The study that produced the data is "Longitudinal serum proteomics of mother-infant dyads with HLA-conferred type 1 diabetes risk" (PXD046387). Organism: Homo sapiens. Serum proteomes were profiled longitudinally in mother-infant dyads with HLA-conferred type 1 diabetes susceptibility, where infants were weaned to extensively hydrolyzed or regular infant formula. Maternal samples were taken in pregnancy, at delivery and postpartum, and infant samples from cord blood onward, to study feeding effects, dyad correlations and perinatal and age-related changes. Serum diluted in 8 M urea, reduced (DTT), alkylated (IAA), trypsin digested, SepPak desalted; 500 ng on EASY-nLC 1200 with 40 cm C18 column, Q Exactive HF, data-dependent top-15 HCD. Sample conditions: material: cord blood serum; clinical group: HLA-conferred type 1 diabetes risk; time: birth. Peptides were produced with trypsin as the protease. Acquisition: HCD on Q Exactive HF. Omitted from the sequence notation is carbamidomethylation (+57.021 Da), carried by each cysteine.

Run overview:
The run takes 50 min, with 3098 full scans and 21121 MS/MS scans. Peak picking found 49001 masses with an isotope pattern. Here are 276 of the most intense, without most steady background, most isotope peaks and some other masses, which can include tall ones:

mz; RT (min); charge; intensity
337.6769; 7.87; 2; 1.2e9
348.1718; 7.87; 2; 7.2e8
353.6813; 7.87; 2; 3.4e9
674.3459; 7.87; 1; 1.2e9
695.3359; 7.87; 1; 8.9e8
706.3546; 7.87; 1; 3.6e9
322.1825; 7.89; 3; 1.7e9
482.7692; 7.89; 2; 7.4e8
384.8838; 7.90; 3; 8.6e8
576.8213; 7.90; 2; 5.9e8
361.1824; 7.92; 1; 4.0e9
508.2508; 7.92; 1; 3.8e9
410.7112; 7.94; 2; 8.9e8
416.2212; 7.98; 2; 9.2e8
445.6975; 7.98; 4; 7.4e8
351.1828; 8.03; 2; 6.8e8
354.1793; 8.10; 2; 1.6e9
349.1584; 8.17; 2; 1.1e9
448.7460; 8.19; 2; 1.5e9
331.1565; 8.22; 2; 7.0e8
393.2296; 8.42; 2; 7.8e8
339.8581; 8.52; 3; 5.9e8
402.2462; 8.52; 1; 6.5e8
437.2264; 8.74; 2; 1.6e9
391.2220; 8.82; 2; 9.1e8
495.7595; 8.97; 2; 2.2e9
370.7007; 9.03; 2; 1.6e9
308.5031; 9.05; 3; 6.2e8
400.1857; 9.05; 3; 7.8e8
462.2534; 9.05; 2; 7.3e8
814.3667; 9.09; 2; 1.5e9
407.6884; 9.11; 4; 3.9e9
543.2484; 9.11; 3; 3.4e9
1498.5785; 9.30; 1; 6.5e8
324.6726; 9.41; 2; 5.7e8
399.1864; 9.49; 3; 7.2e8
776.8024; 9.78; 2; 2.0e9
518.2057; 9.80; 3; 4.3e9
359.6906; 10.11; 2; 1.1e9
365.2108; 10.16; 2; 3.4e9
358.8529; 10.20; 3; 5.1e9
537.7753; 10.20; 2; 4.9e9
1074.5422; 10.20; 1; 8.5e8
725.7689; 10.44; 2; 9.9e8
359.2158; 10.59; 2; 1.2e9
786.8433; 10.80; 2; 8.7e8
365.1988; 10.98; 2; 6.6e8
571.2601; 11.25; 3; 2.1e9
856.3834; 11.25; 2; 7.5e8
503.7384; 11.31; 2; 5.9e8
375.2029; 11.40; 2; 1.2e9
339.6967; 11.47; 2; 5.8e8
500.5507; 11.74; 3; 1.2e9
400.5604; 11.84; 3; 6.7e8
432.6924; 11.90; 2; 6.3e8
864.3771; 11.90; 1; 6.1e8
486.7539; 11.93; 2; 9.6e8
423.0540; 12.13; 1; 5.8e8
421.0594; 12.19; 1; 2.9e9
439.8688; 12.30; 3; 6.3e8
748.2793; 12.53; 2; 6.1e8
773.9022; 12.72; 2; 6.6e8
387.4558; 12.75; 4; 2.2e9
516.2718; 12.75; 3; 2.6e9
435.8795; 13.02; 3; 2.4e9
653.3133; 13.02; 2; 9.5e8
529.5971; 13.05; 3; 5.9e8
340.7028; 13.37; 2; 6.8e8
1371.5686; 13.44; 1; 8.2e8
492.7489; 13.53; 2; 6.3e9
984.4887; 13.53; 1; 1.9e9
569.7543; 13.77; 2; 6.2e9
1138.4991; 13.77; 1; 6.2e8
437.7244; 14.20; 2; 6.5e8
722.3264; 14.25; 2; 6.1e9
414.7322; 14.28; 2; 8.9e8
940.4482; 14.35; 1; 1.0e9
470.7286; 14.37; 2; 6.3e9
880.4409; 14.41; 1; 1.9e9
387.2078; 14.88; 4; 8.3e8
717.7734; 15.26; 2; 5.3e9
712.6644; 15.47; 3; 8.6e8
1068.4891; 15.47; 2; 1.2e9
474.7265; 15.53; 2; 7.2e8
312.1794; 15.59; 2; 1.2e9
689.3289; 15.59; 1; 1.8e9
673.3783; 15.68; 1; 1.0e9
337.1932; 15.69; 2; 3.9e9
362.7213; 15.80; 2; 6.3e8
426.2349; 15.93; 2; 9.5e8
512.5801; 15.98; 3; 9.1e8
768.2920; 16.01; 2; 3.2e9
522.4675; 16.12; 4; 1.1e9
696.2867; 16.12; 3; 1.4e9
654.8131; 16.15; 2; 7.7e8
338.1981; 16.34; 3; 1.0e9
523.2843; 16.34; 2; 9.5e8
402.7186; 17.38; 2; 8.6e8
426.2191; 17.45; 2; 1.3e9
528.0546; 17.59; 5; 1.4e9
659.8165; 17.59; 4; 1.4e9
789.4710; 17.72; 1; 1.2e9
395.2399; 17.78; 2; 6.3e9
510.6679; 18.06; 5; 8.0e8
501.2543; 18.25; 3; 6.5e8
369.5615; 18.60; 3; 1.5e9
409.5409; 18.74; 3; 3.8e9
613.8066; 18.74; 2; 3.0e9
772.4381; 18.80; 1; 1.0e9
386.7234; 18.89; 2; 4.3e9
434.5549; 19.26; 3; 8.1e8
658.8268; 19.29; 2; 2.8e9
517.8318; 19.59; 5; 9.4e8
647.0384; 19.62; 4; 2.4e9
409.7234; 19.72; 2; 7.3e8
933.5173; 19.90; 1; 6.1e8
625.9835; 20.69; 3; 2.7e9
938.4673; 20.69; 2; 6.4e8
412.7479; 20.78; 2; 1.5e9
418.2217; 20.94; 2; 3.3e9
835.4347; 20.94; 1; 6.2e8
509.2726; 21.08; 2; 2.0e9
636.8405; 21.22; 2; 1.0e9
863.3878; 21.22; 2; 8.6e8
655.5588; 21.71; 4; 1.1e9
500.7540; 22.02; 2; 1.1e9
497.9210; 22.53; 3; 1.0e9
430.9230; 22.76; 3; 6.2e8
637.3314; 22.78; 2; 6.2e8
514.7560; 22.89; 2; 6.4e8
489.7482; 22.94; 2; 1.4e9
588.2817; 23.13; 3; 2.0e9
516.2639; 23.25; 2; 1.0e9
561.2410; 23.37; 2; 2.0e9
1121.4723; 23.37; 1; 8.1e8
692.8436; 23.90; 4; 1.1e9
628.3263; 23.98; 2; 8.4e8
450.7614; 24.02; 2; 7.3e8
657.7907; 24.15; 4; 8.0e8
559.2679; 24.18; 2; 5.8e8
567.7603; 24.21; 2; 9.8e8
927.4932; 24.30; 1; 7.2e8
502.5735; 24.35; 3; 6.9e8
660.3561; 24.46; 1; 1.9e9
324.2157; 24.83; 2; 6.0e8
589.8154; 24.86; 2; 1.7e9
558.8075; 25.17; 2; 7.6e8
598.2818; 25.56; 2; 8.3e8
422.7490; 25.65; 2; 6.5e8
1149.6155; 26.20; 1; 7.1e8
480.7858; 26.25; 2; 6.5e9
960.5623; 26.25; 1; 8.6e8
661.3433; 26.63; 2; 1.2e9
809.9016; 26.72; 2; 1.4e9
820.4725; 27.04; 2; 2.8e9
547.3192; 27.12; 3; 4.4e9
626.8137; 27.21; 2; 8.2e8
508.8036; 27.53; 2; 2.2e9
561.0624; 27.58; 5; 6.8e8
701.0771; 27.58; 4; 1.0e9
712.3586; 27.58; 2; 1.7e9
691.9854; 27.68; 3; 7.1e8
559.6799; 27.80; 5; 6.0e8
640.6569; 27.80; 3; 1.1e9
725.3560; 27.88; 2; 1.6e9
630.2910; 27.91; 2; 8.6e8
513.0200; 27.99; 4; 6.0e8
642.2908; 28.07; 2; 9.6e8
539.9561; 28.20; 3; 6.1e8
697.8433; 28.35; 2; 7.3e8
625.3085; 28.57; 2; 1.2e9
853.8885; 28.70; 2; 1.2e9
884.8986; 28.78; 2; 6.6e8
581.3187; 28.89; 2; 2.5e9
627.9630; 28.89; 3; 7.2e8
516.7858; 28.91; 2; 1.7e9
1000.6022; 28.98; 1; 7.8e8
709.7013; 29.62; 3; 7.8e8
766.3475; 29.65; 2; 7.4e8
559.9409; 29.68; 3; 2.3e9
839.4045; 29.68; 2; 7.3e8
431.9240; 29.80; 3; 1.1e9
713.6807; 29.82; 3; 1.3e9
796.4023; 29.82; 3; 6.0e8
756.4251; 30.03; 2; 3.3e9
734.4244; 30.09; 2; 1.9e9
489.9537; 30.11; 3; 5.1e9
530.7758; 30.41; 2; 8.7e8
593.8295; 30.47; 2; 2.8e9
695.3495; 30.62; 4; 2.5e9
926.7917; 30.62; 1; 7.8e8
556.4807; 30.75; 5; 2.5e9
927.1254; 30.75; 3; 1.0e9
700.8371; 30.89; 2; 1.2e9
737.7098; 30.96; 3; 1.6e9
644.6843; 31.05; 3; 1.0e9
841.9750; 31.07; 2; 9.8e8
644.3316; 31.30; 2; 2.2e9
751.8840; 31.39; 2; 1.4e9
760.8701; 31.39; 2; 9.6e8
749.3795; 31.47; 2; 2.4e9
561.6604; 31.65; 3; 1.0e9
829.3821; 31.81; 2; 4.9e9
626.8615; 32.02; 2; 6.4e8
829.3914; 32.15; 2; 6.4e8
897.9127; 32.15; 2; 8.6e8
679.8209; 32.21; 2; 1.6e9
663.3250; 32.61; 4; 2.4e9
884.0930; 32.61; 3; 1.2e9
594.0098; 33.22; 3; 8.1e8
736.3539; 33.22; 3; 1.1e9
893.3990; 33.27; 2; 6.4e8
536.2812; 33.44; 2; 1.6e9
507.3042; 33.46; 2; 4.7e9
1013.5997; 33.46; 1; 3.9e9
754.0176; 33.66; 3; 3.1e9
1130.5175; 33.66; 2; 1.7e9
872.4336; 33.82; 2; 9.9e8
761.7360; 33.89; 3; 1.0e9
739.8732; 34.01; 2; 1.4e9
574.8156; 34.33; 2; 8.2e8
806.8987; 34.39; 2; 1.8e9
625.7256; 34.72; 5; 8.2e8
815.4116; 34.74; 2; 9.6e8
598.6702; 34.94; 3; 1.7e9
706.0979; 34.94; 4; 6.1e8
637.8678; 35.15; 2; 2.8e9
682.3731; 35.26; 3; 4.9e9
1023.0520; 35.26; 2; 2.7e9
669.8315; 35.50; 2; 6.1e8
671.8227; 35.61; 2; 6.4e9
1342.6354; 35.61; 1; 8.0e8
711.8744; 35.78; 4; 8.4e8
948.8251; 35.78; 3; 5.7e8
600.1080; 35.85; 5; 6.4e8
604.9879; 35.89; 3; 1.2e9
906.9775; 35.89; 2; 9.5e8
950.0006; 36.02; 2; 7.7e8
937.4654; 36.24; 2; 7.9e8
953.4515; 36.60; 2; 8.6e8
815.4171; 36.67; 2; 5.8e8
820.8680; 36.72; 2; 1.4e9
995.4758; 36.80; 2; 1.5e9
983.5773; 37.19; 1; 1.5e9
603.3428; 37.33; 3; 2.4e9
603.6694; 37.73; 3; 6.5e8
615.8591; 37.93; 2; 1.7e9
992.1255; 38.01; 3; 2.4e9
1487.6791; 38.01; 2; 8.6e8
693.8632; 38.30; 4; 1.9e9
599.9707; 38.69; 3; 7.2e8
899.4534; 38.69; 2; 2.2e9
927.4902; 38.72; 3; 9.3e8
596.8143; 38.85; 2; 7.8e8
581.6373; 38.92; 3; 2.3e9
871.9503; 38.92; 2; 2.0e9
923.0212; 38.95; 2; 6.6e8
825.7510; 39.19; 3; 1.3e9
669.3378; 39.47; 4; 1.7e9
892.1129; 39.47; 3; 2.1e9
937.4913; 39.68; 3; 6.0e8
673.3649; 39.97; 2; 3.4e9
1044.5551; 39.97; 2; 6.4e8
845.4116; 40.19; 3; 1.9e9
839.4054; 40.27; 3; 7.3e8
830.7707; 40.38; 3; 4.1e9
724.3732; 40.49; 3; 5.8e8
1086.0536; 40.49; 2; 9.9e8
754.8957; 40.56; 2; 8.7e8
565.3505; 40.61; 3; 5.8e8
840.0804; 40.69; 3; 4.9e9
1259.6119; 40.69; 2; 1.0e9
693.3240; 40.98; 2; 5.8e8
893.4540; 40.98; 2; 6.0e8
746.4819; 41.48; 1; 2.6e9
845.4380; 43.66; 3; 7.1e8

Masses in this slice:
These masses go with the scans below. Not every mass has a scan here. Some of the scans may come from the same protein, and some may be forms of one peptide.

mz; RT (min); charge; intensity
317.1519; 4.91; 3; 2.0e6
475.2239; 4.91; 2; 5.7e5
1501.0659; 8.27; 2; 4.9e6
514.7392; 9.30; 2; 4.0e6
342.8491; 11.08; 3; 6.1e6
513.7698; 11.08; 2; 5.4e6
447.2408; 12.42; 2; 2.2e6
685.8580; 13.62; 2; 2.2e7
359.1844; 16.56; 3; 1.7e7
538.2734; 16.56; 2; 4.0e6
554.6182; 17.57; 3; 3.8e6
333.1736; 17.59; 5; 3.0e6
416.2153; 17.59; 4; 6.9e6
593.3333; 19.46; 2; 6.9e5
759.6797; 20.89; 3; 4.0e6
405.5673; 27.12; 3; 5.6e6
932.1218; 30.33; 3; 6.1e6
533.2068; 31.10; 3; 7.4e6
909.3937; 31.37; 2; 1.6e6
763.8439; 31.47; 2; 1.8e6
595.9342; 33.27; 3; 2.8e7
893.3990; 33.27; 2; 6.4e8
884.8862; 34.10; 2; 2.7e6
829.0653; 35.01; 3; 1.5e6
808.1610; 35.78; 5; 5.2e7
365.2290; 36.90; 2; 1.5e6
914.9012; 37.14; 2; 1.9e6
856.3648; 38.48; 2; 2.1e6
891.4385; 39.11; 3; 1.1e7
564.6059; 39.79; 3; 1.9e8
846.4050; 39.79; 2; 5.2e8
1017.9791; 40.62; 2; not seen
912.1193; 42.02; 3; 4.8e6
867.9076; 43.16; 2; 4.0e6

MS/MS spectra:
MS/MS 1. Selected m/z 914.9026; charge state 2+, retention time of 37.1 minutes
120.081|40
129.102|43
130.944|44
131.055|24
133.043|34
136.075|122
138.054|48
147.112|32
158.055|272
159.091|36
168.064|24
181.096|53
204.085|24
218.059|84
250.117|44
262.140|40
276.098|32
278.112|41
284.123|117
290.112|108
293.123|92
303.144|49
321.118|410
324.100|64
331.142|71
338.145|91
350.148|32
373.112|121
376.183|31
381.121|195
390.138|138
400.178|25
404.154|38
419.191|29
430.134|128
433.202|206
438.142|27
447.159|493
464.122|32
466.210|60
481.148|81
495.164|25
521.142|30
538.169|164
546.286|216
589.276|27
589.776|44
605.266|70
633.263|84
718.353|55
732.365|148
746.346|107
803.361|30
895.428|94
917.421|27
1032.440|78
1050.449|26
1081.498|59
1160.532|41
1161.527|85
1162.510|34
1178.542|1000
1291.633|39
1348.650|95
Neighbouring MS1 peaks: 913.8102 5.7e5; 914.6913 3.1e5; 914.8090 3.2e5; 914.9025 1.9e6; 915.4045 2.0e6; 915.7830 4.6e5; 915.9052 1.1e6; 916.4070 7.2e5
Peak assignments: y1 +K (147.112), y2 +D (262.140), y3 +N (376.183), y4 +G (433.202), y5 +L (546.286), y6 +W (732.365), y7 +Y (895.428), y9 +GE (1081.498), y10 +P (1178.542), y10++ (589.776), y11 +L (1291.633), y12 +G (1348.650), b1 +[Carbamyl]-N (158.055), b2 +Y (321.118), b3 +C (481.148), b4 +G (538.169), y1-H2O (129.102), y10-H2O (1160.532), y10-NH3 (1161.527), b3-NH3 (464.122), b4-NH3 (521.142), a2 (293.123), internal-CG (218.059), internal-PGE (284.123), internal-YC (324.100), internal-CGL (331.142), internal-YW (350.148), internal-YCG (381.121), internal-LGND (400.178), internal-PGEYW (633.263), internal-PGEYWL (746.346), Imm-C(cam) (133.043), Imm-Y (136.075), Imm-W (159.091)
Peptide: [Carbamyl]-NYCGLPGEYWLGNDK
Assignment confidence: 90%

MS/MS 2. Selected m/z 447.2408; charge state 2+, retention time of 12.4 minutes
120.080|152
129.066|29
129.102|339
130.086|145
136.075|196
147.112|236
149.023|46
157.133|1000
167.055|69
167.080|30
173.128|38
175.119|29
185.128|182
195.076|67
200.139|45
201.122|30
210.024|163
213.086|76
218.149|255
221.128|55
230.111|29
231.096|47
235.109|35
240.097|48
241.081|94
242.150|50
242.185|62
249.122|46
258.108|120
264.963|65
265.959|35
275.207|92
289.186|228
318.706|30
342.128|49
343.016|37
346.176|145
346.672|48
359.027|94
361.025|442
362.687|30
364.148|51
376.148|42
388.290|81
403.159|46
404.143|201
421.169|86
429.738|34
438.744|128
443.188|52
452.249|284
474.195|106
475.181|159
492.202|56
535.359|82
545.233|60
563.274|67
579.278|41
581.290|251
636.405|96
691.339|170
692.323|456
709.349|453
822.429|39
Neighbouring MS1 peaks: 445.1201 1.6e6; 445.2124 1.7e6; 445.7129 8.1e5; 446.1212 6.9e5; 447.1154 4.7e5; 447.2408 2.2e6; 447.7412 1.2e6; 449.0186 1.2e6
Peak assignments: y1 +K (147.112), y2 +A (218.149), y3 +A (289.186), y4 +Y (452.249), y5 +E (581.290), y6 +Q (709.349), y7 +L (822.429), b2 +AL (185.128), y1-H2O (129.102), y1-NH3 (130.086), y2-H2O (200.139), y2-NH3 (201.122), y5-H2O (563.274), y6-H2O (691.339), y6-NH3 (692.323), y6-H2O++ (346.176), a2 (157.133), internal-QE-CO (230.111), internal-YA (235.109), internal-QE-H2O (240.097), internal-LQ (242.150), internal-QE (258.108), internal-EYA (364.148), internal-QEY-H2O (403.159), internal-QEY (421.169), Imm-Y (136.075)
Peptide: ALQEYAAK
Assignment confidence: 99%

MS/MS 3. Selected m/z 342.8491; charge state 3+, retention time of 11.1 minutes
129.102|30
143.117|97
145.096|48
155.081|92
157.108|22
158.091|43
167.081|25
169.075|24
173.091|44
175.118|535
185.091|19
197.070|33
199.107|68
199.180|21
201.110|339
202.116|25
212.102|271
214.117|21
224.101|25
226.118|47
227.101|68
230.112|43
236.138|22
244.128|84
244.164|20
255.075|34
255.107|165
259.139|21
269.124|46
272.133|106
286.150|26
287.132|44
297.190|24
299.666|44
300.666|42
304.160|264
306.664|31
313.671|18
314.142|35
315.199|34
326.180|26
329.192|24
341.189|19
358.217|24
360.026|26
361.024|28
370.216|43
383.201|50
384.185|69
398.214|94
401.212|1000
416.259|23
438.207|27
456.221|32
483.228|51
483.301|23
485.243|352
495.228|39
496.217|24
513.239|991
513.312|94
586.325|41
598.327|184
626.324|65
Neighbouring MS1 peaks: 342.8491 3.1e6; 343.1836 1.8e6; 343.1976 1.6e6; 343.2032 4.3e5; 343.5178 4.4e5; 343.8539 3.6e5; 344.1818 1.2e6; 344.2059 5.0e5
Peak assignments: y1 +R (175.118), y2 +E (304.160), y3 +P (401.212), y3++ (201.110), b2 +DR (272.133), b4 +PS (456.221), b5 +G (513.239), b6 +I (626.324), y1-H2O (157.108), y1-NH3 (158.091), y2-H2O (286.150), y2-NH3 (287.132), y3-H2O (383.201), y3-NH3 (384.185), b2-NH3 (255.107), b4-H2O (438.207), b5-H2O (495.228), b5-NH3 (496.217), a3 (341.189), a5 (485.243), a6 (598.327), internal-PS-H2O (167.081), internal-PS (185.091), internal-PE-CO (199.107), internal-PE (227.101), internal-RPSG (398.214)
Peptide: DRPSGIPER
Assignment confidence: 99%

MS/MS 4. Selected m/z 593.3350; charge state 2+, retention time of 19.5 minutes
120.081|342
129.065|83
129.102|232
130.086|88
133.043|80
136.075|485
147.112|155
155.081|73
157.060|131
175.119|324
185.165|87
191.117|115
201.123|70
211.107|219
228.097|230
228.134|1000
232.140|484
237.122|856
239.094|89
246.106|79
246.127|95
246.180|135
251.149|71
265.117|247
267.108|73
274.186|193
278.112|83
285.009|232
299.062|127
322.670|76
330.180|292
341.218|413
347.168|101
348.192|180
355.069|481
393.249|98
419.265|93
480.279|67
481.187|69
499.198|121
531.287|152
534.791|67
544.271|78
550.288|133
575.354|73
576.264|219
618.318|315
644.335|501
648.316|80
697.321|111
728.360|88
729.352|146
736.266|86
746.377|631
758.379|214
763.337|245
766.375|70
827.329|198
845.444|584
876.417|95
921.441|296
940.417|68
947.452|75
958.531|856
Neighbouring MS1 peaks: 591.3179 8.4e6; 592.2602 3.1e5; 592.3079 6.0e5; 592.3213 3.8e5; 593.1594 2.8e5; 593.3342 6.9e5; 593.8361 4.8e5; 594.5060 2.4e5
Peak assignments: y1 +R (175.119), y2 +V (274.186), y5 +GAE (531.287), y6 +S (618.318), y7 +Q (746.377), y8 +V (845.444), y9 +L (958.531), b2 +VQ (228.134), b3 +L (341.218), y7-H2O (728.360), y7-NH3 (729.352), y10-H2O++ (534.791), b2-NH3 (211.107)
Peptide: VQLVQSGAEVR
Assignment confidence: 99%

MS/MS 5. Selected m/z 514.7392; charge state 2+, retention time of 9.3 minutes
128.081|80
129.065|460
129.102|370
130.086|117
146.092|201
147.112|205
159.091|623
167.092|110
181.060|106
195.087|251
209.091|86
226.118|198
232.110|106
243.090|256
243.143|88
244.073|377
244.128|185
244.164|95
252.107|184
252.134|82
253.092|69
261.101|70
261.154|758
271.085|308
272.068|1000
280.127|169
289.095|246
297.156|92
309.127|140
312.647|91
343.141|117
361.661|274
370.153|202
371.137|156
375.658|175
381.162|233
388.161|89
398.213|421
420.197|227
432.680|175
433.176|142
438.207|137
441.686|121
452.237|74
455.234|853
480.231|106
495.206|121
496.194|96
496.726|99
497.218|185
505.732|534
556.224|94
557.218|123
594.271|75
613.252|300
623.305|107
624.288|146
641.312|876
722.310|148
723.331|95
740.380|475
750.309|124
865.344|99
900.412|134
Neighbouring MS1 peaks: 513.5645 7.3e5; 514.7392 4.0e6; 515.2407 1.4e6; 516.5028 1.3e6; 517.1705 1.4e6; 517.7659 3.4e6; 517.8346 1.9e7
Peak assignments: y1 +K (147.112), y2 +N (261.154), y3 +H (398.213), y4 +G (455.234), y5 +W (641.312), y6 +V (740.380), y7 +C (900.412), b2 +QC (289.095), b3 +V (388.161), b7++ (441.686), y1-H2O (129.102), y1-NH3 (130.086), y2-H2O (243.143), y2-NH3 (244.128), y4-NH3 (438.207), y5-NH3 (624.288), y5-NH3++ (312.647), b2-H2O (271.085), b2-NH3 (272.068), b3-H2O (370.153), b3-NH3 (371.137), b4-NH3 (557.218), b5-H2O (613.252), b6-H2O (750.309), b6-H2O++ (375.658), b7-NH3 (865.344), b7-H2O++ (432.680), b7-NH3++ (433.176), a2 (261.101), prec-H2O++ (505.732), internal-GH-CO (167.092), internal-GH (195.087), internal-HN (252.107), internal-GHN (309.127), internal-WGH (381.162), internal-VWGH (480.231), internal-WGHN (495.206), Imm-W (159.091)
Peptide: QCVWGHNK
Assignment confidence: 99%

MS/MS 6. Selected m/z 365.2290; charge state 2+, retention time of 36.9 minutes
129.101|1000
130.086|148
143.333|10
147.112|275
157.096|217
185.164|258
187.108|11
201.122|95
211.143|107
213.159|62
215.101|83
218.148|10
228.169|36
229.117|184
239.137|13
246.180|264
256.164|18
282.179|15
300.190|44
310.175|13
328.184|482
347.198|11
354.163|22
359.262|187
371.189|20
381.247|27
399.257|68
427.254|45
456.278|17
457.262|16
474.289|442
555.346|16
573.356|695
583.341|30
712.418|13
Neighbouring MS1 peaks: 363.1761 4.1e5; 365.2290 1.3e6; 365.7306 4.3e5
Peak assignments: no assignments
Peptide: unassigned

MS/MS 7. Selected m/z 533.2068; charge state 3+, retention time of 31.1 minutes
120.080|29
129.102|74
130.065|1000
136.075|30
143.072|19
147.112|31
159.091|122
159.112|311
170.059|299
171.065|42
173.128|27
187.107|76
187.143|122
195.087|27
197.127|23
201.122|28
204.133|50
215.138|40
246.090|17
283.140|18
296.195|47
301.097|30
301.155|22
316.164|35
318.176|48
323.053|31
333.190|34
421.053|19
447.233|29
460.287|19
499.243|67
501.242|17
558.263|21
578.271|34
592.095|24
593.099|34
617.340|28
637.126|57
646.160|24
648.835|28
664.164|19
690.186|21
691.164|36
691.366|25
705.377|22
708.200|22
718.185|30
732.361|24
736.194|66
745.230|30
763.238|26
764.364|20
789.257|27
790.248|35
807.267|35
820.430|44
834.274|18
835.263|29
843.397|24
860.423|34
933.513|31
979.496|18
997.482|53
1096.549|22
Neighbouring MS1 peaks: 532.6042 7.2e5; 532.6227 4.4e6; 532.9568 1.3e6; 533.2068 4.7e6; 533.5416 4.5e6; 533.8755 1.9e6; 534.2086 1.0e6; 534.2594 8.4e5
Peak assignments: y1 +K (147.112), y2 +W (333.190), y3 +N (447.233), y4 +M (578.271), b2 +HG (195.087), y1-H2O (129.102), y2-NH3 (316.164), Imm-W (159.091)
Peptide: HGTDDGVVWMNWK with an iron(III) ion in place of three protons (+52.911 Da); the site is not settled
Assignment confidence: 40%
Alternative assignments: other, 60%

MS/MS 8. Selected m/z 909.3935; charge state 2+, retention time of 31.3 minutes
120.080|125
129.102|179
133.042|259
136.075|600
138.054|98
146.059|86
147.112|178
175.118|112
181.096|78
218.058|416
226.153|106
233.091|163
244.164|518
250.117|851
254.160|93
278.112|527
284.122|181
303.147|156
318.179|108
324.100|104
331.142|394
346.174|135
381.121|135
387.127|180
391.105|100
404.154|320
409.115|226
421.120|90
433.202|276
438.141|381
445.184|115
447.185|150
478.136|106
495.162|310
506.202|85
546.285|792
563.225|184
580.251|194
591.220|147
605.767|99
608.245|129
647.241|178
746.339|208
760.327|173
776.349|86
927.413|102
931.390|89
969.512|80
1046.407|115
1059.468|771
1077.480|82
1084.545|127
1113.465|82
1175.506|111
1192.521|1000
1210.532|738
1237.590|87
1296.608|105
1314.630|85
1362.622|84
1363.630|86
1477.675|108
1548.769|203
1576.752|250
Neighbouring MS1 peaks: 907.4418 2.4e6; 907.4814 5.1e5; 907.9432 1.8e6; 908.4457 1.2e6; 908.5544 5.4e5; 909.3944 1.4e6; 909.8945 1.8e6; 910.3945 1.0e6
Against scan 1, this peptide measures about 11.02 Da lighter. Shared peaks include that scan's y1, y4 and y5.
Peak assignments: y1 +K (147.112), y4 +GND (433.202), y5 +L (546.285), y7 +YW[Dioxidation] (927.413), y10 +PGE (1210.532), y10++ (605.767), b2 +NY (278.112), b3 +C (438.141), b4 +G (495.162), b5 +L (608.245), y1-H2O (129.102), y6-H2O (746.339), y10-H2O (1192.521), y12-H2O (1362.622), b4-NH3 (478.136), b5-NH3 (591.220), a2 (250.117), a5 (580.251), internal-CG (218.058), internal-PGE (284.122), internal-YC (324.100), internal-CGL (331.142), internal-YCG (381.121), internal-PGEY (447.185), Imm-C(cam) (133.042), Imm-Y (136.075), y12-H2O isotope (1363.630)
Peptide: NYCGLPGEYW[Dioxidation]LGNDK
Assignment confidence: 90%

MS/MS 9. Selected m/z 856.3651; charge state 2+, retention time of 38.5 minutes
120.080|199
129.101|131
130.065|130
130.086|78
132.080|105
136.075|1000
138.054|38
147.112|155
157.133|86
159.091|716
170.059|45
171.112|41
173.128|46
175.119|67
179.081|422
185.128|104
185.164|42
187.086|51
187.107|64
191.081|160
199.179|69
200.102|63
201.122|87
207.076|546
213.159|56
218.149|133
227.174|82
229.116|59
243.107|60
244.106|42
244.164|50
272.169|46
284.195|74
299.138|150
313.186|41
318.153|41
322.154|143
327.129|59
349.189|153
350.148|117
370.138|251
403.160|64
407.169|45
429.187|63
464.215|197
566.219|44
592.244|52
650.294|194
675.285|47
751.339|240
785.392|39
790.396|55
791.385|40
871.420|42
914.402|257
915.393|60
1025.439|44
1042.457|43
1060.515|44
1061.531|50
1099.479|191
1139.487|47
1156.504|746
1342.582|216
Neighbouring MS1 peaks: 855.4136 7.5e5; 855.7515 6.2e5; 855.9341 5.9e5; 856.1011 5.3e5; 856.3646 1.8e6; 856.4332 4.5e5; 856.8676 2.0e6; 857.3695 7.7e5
Peak assignments: y1 +K (147.112), y2 +A (218.149), y3 +M (349.189), y4 +D (464.215), y5 +W (650.294), y6 +T (751.339), y7 +Y (914.402), y8 +Q (1042.457), y9 +G (1099.479), y10 +G (1156.504), y11 +W (1342.582), b1 +[Carbamyl]-Y (207.076), b2 +Y (370.138), y1-H2O (129.101), y1-NH3 (130.086), y2-NH3 (201.122), y8-NH3 (1025.439), y10-NH3 (1139.487), a1 (179.081), internal-GGQ (243.107), internal-WG (244.106), internal-YW-CO (322.154), internal-YW (350.148), internal-TWD (403.160), internal-YWG (407.169), internal-WGGQ (429.187), internal-YTWD (566.219), Imm-Y (136.075), Imm-W (159.091)
Peptide: [Carbamyl]-YYWGGQYTWDMAK
Assignment confidence: 90%

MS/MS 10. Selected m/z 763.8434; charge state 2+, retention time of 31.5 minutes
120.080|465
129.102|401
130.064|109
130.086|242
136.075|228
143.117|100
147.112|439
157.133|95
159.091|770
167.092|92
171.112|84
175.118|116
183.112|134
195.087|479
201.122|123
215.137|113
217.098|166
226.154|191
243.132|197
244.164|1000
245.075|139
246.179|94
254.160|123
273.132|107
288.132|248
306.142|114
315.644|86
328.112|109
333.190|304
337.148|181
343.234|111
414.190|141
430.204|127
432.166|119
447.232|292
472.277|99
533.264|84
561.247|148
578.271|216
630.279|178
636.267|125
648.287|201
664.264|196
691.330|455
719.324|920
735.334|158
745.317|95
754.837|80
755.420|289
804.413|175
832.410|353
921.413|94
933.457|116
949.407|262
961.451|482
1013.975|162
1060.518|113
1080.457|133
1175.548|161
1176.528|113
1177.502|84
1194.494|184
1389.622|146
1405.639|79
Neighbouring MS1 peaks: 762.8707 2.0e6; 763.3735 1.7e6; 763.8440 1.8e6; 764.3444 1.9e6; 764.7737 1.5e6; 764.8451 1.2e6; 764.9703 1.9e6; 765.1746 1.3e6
Peak assignments: y1 +K (147.112), y2 +W (333.190), y3 +N (447.232), y4 +M (578.271), y12 (1389.622), b2 +HG (195.087), b7 (664.264), b9 +VW (949.407), b10 +M (1080.457), b11 +N (1194.494), y1-H2O (129.102), y1-NH3 (130.086), y3-NH3 (430.204), y4-NH3 (561.247), b8-H2O (745.317), a2 (167.092), a7 (636.267), a9 (921.413), prec-H2O++ (754.837), internal-WMN (432.166), Imm-W (159.091)
Peptide: HGTDD[Dehydrated]GVVWMNWK
Assignment confidence: 35%
Alternative assignments: HGTD[Dehydrated]DGVVWMNWK, 35%; HGT[Dehydrated]DDGVVWMNWK, 20%

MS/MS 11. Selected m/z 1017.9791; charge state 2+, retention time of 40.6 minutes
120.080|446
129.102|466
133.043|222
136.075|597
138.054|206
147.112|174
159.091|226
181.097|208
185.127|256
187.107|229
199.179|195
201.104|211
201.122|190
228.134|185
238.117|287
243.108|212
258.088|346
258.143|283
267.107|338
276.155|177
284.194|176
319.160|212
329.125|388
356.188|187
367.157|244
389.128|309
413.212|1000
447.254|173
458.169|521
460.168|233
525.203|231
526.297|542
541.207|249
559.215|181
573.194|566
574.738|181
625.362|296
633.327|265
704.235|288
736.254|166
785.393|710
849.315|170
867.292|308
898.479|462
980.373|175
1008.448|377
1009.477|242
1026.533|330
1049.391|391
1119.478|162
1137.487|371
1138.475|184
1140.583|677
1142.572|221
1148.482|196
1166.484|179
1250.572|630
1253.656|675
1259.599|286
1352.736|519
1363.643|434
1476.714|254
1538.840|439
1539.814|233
Peak assignments: y1 +K (147.112), y3 +GD (319.160), y4 +K (447.254), y5 +W (633.327), y8 +MED (1008.448), y9 +E (1137.487), y10 +I (1250.572), y11 +L (1363.643), y12 +L (1476.714), b3 +[Carbamyl]-MGP (329.125), b5 +TE (559.215), b7 +LL (785.393), b8 +I (898.479), y1-H2O (129.102), y9-H2O (1119.478), b5-H2O (541.207), prec-NH3++ (1009.477), Imm-W (159.091)
Peptide: [Carbamyl]-MGPTELLIEMEDWKGDK
Assignment confidence: 70%
Alternative assignments: other, 30%

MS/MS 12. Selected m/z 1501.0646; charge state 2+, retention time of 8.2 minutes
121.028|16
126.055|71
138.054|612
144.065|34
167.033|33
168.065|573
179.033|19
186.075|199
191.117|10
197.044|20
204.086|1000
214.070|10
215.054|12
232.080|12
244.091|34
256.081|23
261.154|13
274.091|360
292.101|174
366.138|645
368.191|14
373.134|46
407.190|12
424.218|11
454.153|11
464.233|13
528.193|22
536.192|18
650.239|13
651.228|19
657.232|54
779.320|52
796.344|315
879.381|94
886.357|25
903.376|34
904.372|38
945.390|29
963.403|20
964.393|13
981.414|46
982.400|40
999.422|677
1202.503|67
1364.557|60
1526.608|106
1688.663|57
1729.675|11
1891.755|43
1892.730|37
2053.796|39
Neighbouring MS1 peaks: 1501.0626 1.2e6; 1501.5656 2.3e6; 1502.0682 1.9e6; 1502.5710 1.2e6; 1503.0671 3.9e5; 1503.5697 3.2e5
Peak assignments: no assignments
Peptide: unknown

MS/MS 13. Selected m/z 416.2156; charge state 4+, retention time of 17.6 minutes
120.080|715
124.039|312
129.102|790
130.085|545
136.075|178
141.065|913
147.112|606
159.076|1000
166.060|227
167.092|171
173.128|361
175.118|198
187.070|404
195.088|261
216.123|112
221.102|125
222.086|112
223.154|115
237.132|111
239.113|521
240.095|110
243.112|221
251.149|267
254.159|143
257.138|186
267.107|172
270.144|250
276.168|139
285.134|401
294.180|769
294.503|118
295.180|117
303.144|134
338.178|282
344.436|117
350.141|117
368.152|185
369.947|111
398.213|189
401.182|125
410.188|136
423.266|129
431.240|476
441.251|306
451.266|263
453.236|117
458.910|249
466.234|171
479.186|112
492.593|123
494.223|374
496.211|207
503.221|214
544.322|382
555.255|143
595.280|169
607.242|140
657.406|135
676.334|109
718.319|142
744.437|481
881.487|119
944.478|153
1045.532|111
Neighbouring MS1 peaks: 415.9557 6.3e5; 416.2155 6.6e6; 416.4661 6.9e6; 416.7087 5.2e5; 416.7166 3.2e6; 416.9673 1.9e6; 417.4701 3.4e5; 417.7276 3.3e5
Peak assignments: y1 +K (147.112), y2 +F (294.180), y3 +H (431.240), y3++ (216.123), y4 +L (544.322), y5 +I (657.406), y6 +S (744.437), y7 +H (881.487), y7++ (441.251), y7+++ (294.503), y11+++ (458.910), y11++++ (344.436), y12+++ +T (492.593), b2 +GE (187.070), b9++ (503.221), y1-H2O (129.102), y1-NH3 (130.085), y2-H2O (276.168), a2 (159.076), internal-TH-H2O (221.102), internal-LH-CO (223.154), internal-VH (237.132), internal-TH (239.113), internal-LH (251.149), internal-HF-CO (257.138), internal-HE (267.107), internal-HF (285.134), internal-HSI (338.178), internal-ETH (368.152), internal-HSIL (451.266), internal-THEQ (496.211), Imm-F (120.080)
Peptide: GETHEQVHSILHFK
Assignment confidence: 99%

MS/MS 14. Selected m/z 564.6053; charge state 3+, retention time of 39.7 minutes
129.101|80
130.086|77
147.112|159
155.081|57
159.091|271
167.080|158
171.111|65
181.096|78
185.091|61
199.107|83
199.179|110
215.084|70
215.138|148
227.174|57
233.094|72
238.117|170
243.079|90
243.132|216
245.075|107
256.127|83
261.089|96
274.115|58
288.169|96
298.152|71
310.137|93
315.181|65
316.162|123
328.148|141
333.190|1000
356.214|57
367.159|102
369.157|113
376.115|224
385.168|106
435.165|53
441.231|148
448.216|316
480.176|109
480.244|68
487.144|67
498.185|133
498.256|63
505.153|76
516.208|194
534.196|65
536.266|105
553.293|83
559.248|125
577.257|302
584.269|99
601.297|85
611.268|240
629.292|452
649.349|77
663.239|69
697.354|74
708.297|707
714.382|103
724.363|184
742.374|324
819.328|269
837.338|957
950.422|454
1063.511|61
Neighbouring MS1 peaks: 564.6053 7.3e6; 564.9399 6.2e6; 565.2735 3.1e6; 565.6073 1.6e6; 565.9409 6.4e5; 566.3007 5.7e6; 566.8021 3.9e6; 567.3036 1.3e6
Peak assignments: y1 +K (147.112), y2 +W (333.190), y3 +D (448.216), y4 +E (577.257), y5 +M (708.297), y6 +E (837.338), y7 +I (950.422), y8 +L (1063.511), b5 (516.208), b6 +L (629.292), b7 +L (742.374), y1-H2O (129.101), y1-NH3 (130.086), y2-H2O (315.181), y2-NH3 (316.162), y4-H2O (559.248), y6-H2O (819.328), b4-H2O (369.157), b7-H2O (724.363), a6 (601.297), a7 (714.382), internal-GP (155.081), internal-PT-CO (171.111), internal-PT-H2O (181.096), internal-PT (199.107), internal-LL-CO (199.179), internal-EL-CO (215.138), internal-LL (227.174), internal-EM-CO (233.094), internal-GPT-H2O (238.117), internal-EM-H2O (243.079), internal-EL (243.132), internal-ED (245.075), internal-GPT (256.127), internal-EM (261.089), internal-PTE-H2O (310.137), internal-PTE (328.148), internal-ELL (356.214), internal-MED (376.115), internal-GPTE (385.168), internal-PTEL (441.231), internal-EMED (505.153), Imm-W (159.091)
Peptide: MGPTELLIEMEDWK
Assignment confidence: 99%

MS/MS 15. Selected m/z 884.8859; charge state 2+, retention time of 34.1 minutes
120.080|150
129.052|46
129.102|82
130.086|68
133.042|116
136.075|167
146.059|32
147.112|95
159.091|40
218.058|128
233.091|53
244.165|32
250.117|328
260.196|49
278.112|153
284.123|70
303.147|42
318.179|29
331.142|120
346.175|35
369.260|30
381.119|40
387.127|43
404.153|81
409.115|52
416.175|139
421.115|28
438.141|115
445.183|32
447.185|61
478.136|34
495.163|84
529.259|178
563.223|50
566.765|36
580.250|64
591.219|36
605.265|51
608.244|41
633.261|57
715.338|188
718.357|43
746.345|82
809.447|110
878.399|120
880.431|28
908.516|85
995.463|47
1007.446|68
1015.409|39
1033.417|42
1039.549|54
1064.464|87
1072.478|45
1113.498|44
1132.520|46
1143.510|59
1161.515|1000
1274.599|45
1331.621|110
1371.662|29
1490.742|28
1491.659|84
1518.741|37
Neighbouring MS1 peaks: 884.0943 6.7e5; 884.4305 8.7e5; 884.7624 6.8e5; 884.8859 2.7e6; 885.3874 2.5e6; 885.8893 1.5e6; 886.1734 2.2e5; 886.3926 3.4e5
Against scan 8, this peptide measures about 49.02 Da lighter. Shared peaks include scan 8's b2, b3, b4, b5 and y1. Moved by the same mass: scan 8's y7 to 878.399, y10 to 1161.515.
Peak assignments: y1 +K (147.112), y4 +GN[Ammonia-loss]D (416.175), y5 +L (529.259), y6 +W (715.338), y7 +Y (878.399), y8 +E (1007.446), y9 +G (1064.464), y10 +P (1161.515), y11 +L (1274.599), y12 +G (1331.621), y13 +C (1491.659), b2 +NY (278.112), b3 +C (438.141), b4 +G (495.163), b5 +L (608.244), y1-H2O (129.102), y1-NH3 (130.086), y10-H2O (1143.510), b3-NH3 (421.115), b4-NH3 (478.136), b5-NH3 (591.219), a2 (250.117), a5 (580.250), internal-CG (218.058), internal-PGE (284.123), internal-CGL (331.142), internal-YCG (381.119), internal-PGEY (447.185), internal-PGEYW (633.261), internal-PGEYWL (746.345), Imm-C(cam) (133.042), Imm-Y (136.075), Imm-W (159.091)
Peptide: NYCGLPGEYWLGN[Ammonia-loss]DK
Assignment confidence: 70%
Alternative assignments: other, 30%

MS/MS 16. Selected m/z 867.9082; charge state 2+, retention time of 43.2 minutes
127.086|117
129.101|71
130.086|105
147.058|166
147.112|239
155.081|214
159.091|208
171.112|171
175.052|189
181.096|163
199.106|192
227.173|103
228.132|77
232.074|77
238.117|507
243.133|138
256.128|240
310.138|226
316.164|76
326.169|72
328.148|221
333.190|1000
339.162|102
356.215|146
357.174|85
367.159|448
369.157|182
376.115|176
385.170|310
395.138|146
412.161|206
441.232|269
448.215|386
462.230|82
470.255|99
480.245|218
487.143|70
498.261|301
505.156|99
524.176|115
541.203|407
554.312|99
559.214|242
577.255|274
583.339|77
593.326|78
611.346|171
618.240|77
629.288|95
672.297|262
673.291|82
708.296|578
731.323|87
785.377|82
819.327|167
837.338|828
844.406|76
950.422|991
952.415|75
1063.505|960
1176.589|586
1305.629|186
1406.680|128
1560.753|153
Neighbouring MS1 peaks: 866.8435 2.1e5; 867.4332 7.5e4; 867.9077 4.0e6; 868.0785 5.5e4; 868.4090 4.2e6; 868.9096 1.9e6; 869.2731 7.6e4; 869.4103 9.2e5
Compared with scan 14, the neutral mass is about 43.01 Da heavier. The peaks in common include that scan's y1, y2, y3, y4, y5, y6, y7 and y8. Moved by the same mass: that scan's b5 to 559.214, b6 to 672.297, b7 to 785.377.
Peak assignments: y1 +K (147.112), y2 +W (333.190), y3 +D (448.215), y4 +E (577.255), y5 +M (708.296), y6 +E (837.338), y7 +I (950.422), y8 +L (1063.505), y9 +L (1176.589), y10 +E (1305.629), y11 +T (1406.680), y13 +GP (1560.753), b1 +[Carbamyl]-M (175.052), b2 +G (232.074), b5 +PTE (559.214), b6 +L (672.297), b7 +L (785.377), y1-H2O (129.101), y1-NH3 (130.086), y2-NH3 (316.164), y6-H2O (819.327), b4-H2O (412.161), b5-H2O (541.203), a1 (147.058), internal-GP-CO (127.086), internal-GP (155.081), internal-PT-CO (171.112), internal-PT-H2O (181.096), internal-PT (199.106), internal-LL (227.173), internal-GPT-H2O (238.117), internal-EL (243.133), internal-GPT (256.128), internal-PTE-H2O (310.138), internal-PTE (328.148), internal-ELL (356.215), internal-MED (376.115), internal-GPTE (385.170), internal-PTEL (441.232), internal-EMED (505.156), internal-PTELL (554.312), Imm-W (159.091)
Peptide: [Carbamyl]-MGPTELLIEMEDWK
Assignment confidence: 90%

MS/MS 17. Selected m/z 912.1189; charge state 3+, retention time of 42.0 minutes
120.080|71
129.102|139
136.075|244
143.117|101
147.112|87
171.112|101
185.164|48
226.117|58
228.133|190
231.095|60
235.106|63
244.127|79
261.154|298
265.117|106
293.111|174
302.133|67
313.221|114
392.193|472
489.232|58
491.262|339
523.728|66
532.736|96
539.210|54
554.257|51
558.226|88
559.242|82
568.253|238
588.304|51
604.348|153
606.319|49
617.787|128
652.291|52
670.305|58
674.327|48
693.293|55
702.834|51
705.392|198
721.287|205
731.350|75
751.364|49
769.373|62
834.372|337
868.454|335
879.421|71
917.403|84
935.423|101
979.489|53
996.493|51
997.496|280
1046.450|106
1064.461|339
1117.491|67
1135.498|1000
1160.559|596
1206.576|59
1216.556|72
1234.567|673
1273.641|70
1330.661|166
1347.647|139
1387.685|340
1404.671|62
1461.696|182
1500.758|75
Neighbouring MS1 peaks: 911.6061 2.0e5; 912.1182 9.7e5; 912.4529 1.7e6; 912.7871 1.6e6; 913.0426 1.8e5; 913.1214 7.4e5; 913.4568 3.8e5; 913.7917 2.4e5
Peak assignments: y1 +K (147.112), y2 +N (261.154), y3 +M (392.193), y4 +V (491.262), y5 +L (604.348), y6 +T (705.392), y7 +Y (868.454), y8 +E (997.496), y9 +Y (1160.559), y10 +I (1273.641), y11 +G (1330.661), y12 +G (1387.685), y13 +L (1500.758), b5 (558.226), b6 +Y (721.287), b7 +I (834.372), b8 +T (935.423), b9 +E (1064.461), b9++ (532.736), b10 +A (1135.498), b10++ (568.253), b11 +V (1234.567), b11++ (617.787), b12 +L (1347.647), b12++ (674.327), b13 +G (1404.671), b13++ (702.834), b14 +G (1461.696), b14++ (731.350), y1-H2O (129.102), y2-NH3 (244.127), y8-H2O (979.489), b8-H2O (917.403), b9-H2O (1046.450), b9-H2O++ (523.728), b10-H2O (1117.491), b10-H2O++ (559.242), b11-H2O (1216.556), a2 (235.106), a6 (693.293), a11 (1206.576), internal-AV-CO (143.117), internal-AV (171.112), internal-LGG (228.133), internal-TE (231.095), internal-YT (265.117), internal-YE (293.111), internal-TEA (302.133), Imm-F (120.080), Imm-Y (136.075)
Peptide: DFGTHYITEAVLGGIYEYTLVMNK
Assignment confidence: 99%

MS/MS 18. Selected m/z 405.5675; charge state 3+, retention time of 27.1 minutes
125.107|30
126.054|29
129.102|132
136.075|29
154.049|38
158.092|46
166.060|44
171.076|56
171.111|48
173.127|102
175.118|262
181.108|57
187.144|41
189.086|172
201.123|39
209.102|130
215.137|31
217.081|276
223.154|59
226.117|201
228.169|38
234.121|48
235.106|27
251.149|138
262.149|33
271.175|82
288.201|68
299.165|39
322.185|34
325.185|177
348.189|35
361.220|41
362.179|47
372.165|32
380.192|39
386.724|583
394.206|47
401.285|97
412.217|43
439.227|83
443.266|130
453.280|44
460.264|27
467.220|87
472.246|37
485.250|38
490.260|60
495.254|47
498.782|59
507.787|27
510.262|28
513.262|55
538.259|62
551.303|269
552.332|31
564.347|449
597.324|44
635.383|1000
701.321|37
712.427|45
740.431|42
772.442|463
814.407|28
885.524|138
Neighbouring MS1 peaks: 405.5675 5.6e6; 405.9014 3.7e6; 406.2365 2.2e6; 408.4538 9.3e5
Peak assignments: y1 +R (175.118), y2 +L (288.201), y3 +I (401.285), y4 +Y (564.347), y5 +A (635.383), y6 +H (772.442), y6++ (386.724), y7 +L (885.524), y7++ (443.266), y8++ +E (507.787), y9++ +S (551.303), b2 +LS (201.123), b7 (814.407), y1-NH3 (158.092), y2-NH3 (271.175), y8-H2O++ (498.782), a2 (173.127), internal-HA-CO (181.108), internal-SE-CO (189.086), internal-HA (209.102), internal-SE (217.081), internal-LH-CO (223.154), internal-AY (235.106), internal-LH (251.149), internal-LHA (322.185), internal-AYI (348.189), internal-ELH-H2O (362.179), internal-HAY (372.165), internal-ELH (380.192), internal-SELH (467.220), internal-LHAY (485.250), Imm-Y (136.075)
Peptide: LSELHAYILR
Assignment confidence: 99%

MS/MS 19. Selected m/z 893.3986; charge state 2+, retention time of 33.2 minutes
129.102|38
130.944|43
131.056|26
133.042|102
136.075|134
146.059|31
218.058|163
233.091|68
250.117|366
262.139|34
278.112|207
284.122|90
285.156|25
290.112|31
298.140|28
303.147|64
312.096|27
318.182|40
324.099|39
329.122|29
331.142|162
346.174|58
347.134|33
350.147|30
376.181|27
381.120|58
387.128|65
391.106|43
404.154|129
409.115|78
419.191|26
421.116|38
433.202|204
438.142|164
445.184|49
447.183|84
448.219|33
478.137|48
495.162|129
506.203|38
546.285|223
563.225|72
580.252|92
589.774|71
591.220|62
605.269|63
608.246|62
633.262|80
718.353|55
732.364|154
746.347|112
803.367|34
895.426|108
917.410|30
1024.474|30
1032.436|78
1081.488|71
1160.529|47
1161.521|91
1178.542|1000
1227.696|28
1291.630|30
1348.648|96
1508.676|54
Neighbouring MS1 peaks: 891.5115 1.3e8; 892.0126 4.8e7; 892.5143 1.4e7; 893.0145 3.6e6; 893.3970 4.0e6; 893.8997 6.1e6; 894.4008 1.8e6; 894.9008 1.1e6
Relative to scan 8, the neutral mass is about 31.99 Da lighter. Recurring here: scan 8's b2, b3, b4, b5, y4 and y5. Shifted by that mass, divided by the ion's charge: scan 8's y7 to 895.426, y10 to 1178.542, y10++ to 589.774.
Peak assignments: y2 +DK (262.139), y3 +N (376.181), y4 +G (433.202), y5 +L (546.285), y6 +W (732.364), y7 +Y (895.426), y7++ (448.219), y8 +E (1024.474), y9 +G (1081.488), y10 +P (1178.542), y10++ (589.774), y11 +L (1291.630), y12 +G (1348.648), y13 +C (1508.676), b2 +NY (278.112), b3 +C (438.142), b4 +G (495.162), b5 +L (608.246), y1-H2O (129.102), y10-H2O (1160.529), y10-NH3 (1161.521), b3-NH3 (421.116), b4-NH3 (478.137), b5-NH3 (591.220), a2 (250.117), a5 (580.252), internal-CG (218.058), internal-PGE (284.122), internal-LGN (285.156), internal-YC (324.099), internal-CGL (331.142), internal-YW (350.147), internal-YCG (381.120), internal-PGEY (447.183), internal-PGEYW (633.262), internal-PGEYWL (746.347), Imm-C(cam) (133.042), Imm-Y (136.075)
Peptide: NYCGLPGEYWLGNDK
Assignment confidence: 99%

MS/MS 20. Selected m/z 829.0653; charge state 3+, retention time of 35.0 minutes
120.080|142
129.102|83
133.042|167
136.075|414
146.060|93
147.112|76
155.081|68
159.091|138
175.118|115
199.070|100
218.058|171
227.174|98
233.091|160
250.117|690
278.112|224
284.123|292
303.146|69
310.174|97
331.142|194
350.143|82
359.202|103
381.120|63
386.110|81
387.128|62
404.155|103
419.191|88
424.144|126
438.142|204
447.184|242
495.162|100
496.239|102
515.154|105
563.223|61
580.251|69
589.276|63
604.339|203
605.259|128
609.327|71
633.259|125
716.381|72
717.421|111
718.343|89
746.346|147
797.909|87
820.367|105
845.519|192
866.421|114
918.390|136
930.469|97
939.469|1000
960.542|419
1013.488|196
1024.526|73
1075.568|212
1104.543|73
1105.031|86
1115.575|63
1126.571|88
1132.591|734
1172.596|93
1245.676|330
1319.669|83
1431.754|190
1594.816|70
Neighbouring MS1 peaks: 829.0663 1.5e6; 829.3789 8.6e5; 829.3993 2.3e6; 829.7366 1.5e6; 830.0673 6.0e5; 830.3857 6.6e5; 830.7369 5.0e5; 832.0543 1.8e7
Compared with scan 19, this peptide measures about 699.39 Da heavier. The peaks in common include that scan's b2, b3 and b4. Moved by the same mass: scan 19's y3 to 1075.568 (y9 here), y4 to 1132.591 (y10 here), y5 to 1245.676 (y11 here), y6 to 1431.754 (y12 here), y7 to 1594.816 (y13 here).
Peak assignments: y1 +R (175.118), y5 (604.339), y6 +I (717.421), y7 +K (845.519), y8 +D (960.542), y9 +N[Deamidated] (1075.568), y10 +G (1132.591), y11 +L (1245.676), y12 +W (1431.754), y12++ (716.381), y13 +Y (1594.816), y13++ (797.909), y16++ +PGE (939.469), y18++ +GL (1024.526), y19++ +C (1104.543), b2 +NY (278.112), b3 +C (438.142), b4 +G (495.162), y10-NH3 (1115.575), y16-H2O++ (930.469), a2 (250.117), internal-PG (155.081), internal-CG (218.058), internal-PGE (284.123), internal-CGL (331.142), internal-YCG (381.120), internal-PGEY (447.184), internal-PGEYWL (746.346), Imm-C(cam) (133.042), Imm-Y (136.075), Imm-W (159.091)
Peptide: NYCGLPGEYWLGN[Deamidated]DKISQLTR
Assignment confidence: 99%

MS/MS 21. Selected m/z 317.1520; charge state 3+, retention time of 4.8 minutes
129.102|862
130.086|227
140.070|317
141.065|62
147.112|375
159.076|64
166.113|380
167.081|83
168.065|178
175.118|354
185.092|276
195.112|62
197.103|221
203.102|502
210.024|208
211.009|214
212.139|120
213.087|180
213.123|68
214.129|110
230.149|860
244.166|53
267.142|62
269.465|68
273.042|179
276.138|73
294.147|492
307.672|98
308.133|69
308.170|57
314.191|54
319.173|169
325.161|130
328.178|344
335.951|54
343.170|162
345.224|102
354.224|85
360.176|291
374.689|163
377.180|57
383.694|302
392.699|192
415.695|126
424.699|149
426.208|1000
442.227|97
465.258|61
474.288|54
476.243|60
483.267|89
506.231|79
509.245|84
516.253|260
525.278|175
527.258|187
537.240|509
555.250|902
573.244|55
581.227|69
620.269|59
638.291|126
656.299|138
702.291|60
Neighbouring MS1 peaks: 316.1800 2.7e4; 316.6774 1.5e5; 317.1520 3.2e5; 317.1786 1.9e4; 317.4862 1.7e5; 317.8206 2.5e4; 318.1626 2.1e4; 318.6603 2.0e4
Peak assignments: y1 +K (147.112), y2 +M[Oxidation] (294.147), y4 +PD (506.231), y6++ +GR (360.176), y7++ +E (424.699), b6 (656.299), y1-H2O (129.102), y1-NH3 (130.086), y2-CH4SO (230.149), y2-H2O (276.138), y4-CH4SO (442.227), y6-CH4SO++ (328.178), y7-CH4SO++ (392.699), y7-H2O++ (415.695), b2-H2O (213.087), b4-H2O (426.208), b6-H2O (638.291), a2 (203.102), internal-EGR-H2O (325.161), internal-EGR (343.170)
Peptide: TEGRPDM[Oxidation]K
Assignment confidence: 99%

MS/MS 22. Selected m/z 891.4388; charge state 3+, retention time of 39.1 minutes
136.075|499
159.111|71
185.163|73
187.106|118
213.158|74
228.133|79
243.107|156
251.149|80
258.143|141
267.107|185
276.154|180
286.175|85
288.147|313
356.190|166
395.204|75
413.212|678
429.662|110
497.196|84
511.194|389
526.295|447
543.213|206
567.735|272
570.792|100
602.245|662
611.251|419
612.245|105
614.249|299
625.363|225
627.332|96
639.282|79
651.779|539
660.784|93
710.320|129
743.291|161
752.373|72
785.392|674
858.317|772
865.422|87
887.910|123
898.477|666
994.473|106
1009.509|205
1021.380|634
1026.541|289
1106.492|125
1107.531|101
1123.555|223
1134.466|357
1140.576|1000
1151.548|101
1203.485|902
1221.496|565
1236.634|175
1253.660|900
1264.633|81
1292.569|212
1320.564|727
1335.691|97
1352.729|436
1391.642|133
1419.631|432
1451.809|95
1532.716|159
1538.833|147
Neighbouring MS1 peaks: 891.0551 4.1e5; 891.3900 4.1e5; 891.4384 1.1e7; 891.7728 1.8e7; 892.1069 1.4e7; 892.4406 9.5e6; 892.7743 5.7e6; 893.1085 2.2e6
Peak assignments: no assignments
Peptide: no confident match

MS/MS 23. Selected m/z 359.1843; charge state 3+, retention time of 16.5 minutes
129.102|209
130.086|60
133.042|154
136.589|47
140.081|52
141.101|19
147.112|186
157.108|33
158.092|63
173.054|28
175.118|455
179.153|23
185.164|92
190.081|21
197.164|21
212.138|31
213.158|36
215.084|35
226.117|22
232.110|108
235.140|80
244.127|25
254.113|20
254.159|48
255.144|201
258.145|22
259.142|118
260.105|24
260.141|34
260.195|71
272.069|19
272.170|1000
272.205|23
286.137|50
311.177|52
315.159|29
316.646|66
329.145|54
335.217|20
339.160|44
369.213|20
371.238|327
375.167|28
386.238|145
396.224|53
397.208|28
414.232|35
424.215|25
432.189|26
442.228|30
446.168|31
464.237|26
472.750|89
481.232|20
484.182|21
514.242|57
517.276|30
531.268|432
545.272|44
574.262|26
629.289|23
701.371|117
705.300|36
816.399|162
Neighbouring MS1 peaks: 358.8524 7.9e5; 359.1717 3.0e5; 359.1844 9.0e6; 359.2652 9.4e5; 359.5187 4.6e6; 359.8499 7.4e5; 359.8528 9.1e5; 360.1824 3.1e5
Peak assignments: y1 +R (175.118), y2 +P (272.170), y2++ (136.589), y3 +V (371.238), y4 +C (531.268), y6 +GL (701.371), y7 +D (816.399), y8++ +K (472.750), b2 +MK (260.141), b3 +D (375.167), b4 +G (432.189), b5 +L (545.272), b6 +C (705.300), y1-H2O (157.108), y1-NH3 (158.092), y2-H2O (254.159), y2-NH3 (255.144), y4-NH3 (514.242), y8-NH3++ (464.237), a5 (517.276), internal-DG (173.054), internal-CV-CO (232.110), internal-KD (244.127), internal-CV (260.105), internal-DGL (286.137), internal-KDGL (414.232), internal-DGLC (446.168), Imm-C(cam) (133.042)
Peptide: MKDGLCVPR
Assignment confidence: 99%

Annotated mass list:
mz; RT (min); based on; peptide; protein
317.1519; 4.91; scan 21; TEGRPDM[Oxidation]K; APOM
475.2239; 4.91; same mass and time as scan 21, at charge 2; TEGRPDM[Oxidation]K; APOM
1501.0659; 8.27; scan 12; unknown; -
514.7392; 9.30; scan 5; QCVWGHNK; PI16
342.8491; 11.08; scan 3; DRPSGIPER; IGLV3-21
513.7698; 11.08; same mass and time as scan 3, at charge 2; DRPSGIPER; IGLV3-21
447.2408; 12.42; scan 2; ALQEYAAK; C6
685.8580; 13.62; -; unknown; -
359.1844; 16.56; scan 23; MKDGLCVPR; APOM
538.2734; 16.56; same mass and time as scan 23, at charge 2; MKDGLCVPR; APOM
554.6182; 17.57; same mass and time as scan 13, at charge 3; GETHEQVHSILHFK; SERPIND1
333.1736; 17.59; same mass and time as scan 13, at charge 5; GETHEQVHSILHFK; SERPIND1
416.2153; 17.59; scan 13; GETHEQVHSILHFK; SERPIND1
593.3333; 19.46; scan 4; VQLVQSGAEVR; Immunoglobulin epsilon heavy chain (P0DOX4)
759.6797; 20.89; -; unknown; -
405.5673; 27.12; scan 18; LSELHAYILR; HBZ (or a close relative)
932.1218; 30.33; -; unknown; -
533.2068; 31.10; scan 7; HGTDDGVVWMNWK with an iron(III) ion in place of three protons (+52.911 Da); the site is not settled (only a guess); FGB, if the peptide is right
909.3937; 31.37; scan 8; NYCGLPGEYW[Dioxidation]LGNDK; FGB
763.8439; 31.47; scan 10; HGTDD[Dehydrated]GVVWMNWK (site uncertain); FGB
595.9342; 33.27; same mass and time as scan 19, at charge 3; NYCGLPGEYWLGNDK; FGB
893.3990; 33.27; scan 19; NYCGLPGEYWLGNDK; FGB
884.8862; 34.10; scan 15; NYCGLPGEYWLGN[Ammonia-loss]DK (uncertain); FGB, if the peptide is right
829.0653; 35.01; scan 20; NYCGLPGEYWLGN[Deamidated]DKISQLTR; FGB
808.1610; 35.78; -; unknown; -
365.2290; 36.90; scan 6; unknown; -
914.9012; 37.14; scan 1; [Carbamyl]-NYCGLPGEYWLGNDK; FGB
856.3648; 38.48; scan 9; [Carbamyl]-YYWGGQYTWDMAK; FGB
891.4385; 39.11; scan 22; unknown; -
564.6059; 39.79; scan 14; MGPTELLIEMEDWK; FGB
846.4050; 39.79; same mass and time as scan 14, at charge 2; MGPTELLIEMEDWK; FGB
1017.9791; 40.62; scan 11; [Carbamyl]-MGPTELLIEMEDWKGDK (uncertain); FGB, if the peptide is right
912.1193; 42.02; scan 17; DFGTHYITEAVLGGIYEYTLVMNK; C8B
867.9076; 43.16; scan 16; [Carbamyl]-MGPTELLIEMEDWK; FGB

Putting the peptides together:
- Scans 1, 8, 9, 10, 14, 16, 19 and 20: 5 peptides of Fibrinogen beta chain (FGB, P02675). These scans cover residues 314-348 and 446-471 of its 491 residues. Scans 7, 11 and 15 may belong here too.
- Scans 21 and 23: 2 peptides of Apolipoprotein M (APOM, O95445). These scans cover residues 90-98 and 113-120 of its 188 residues.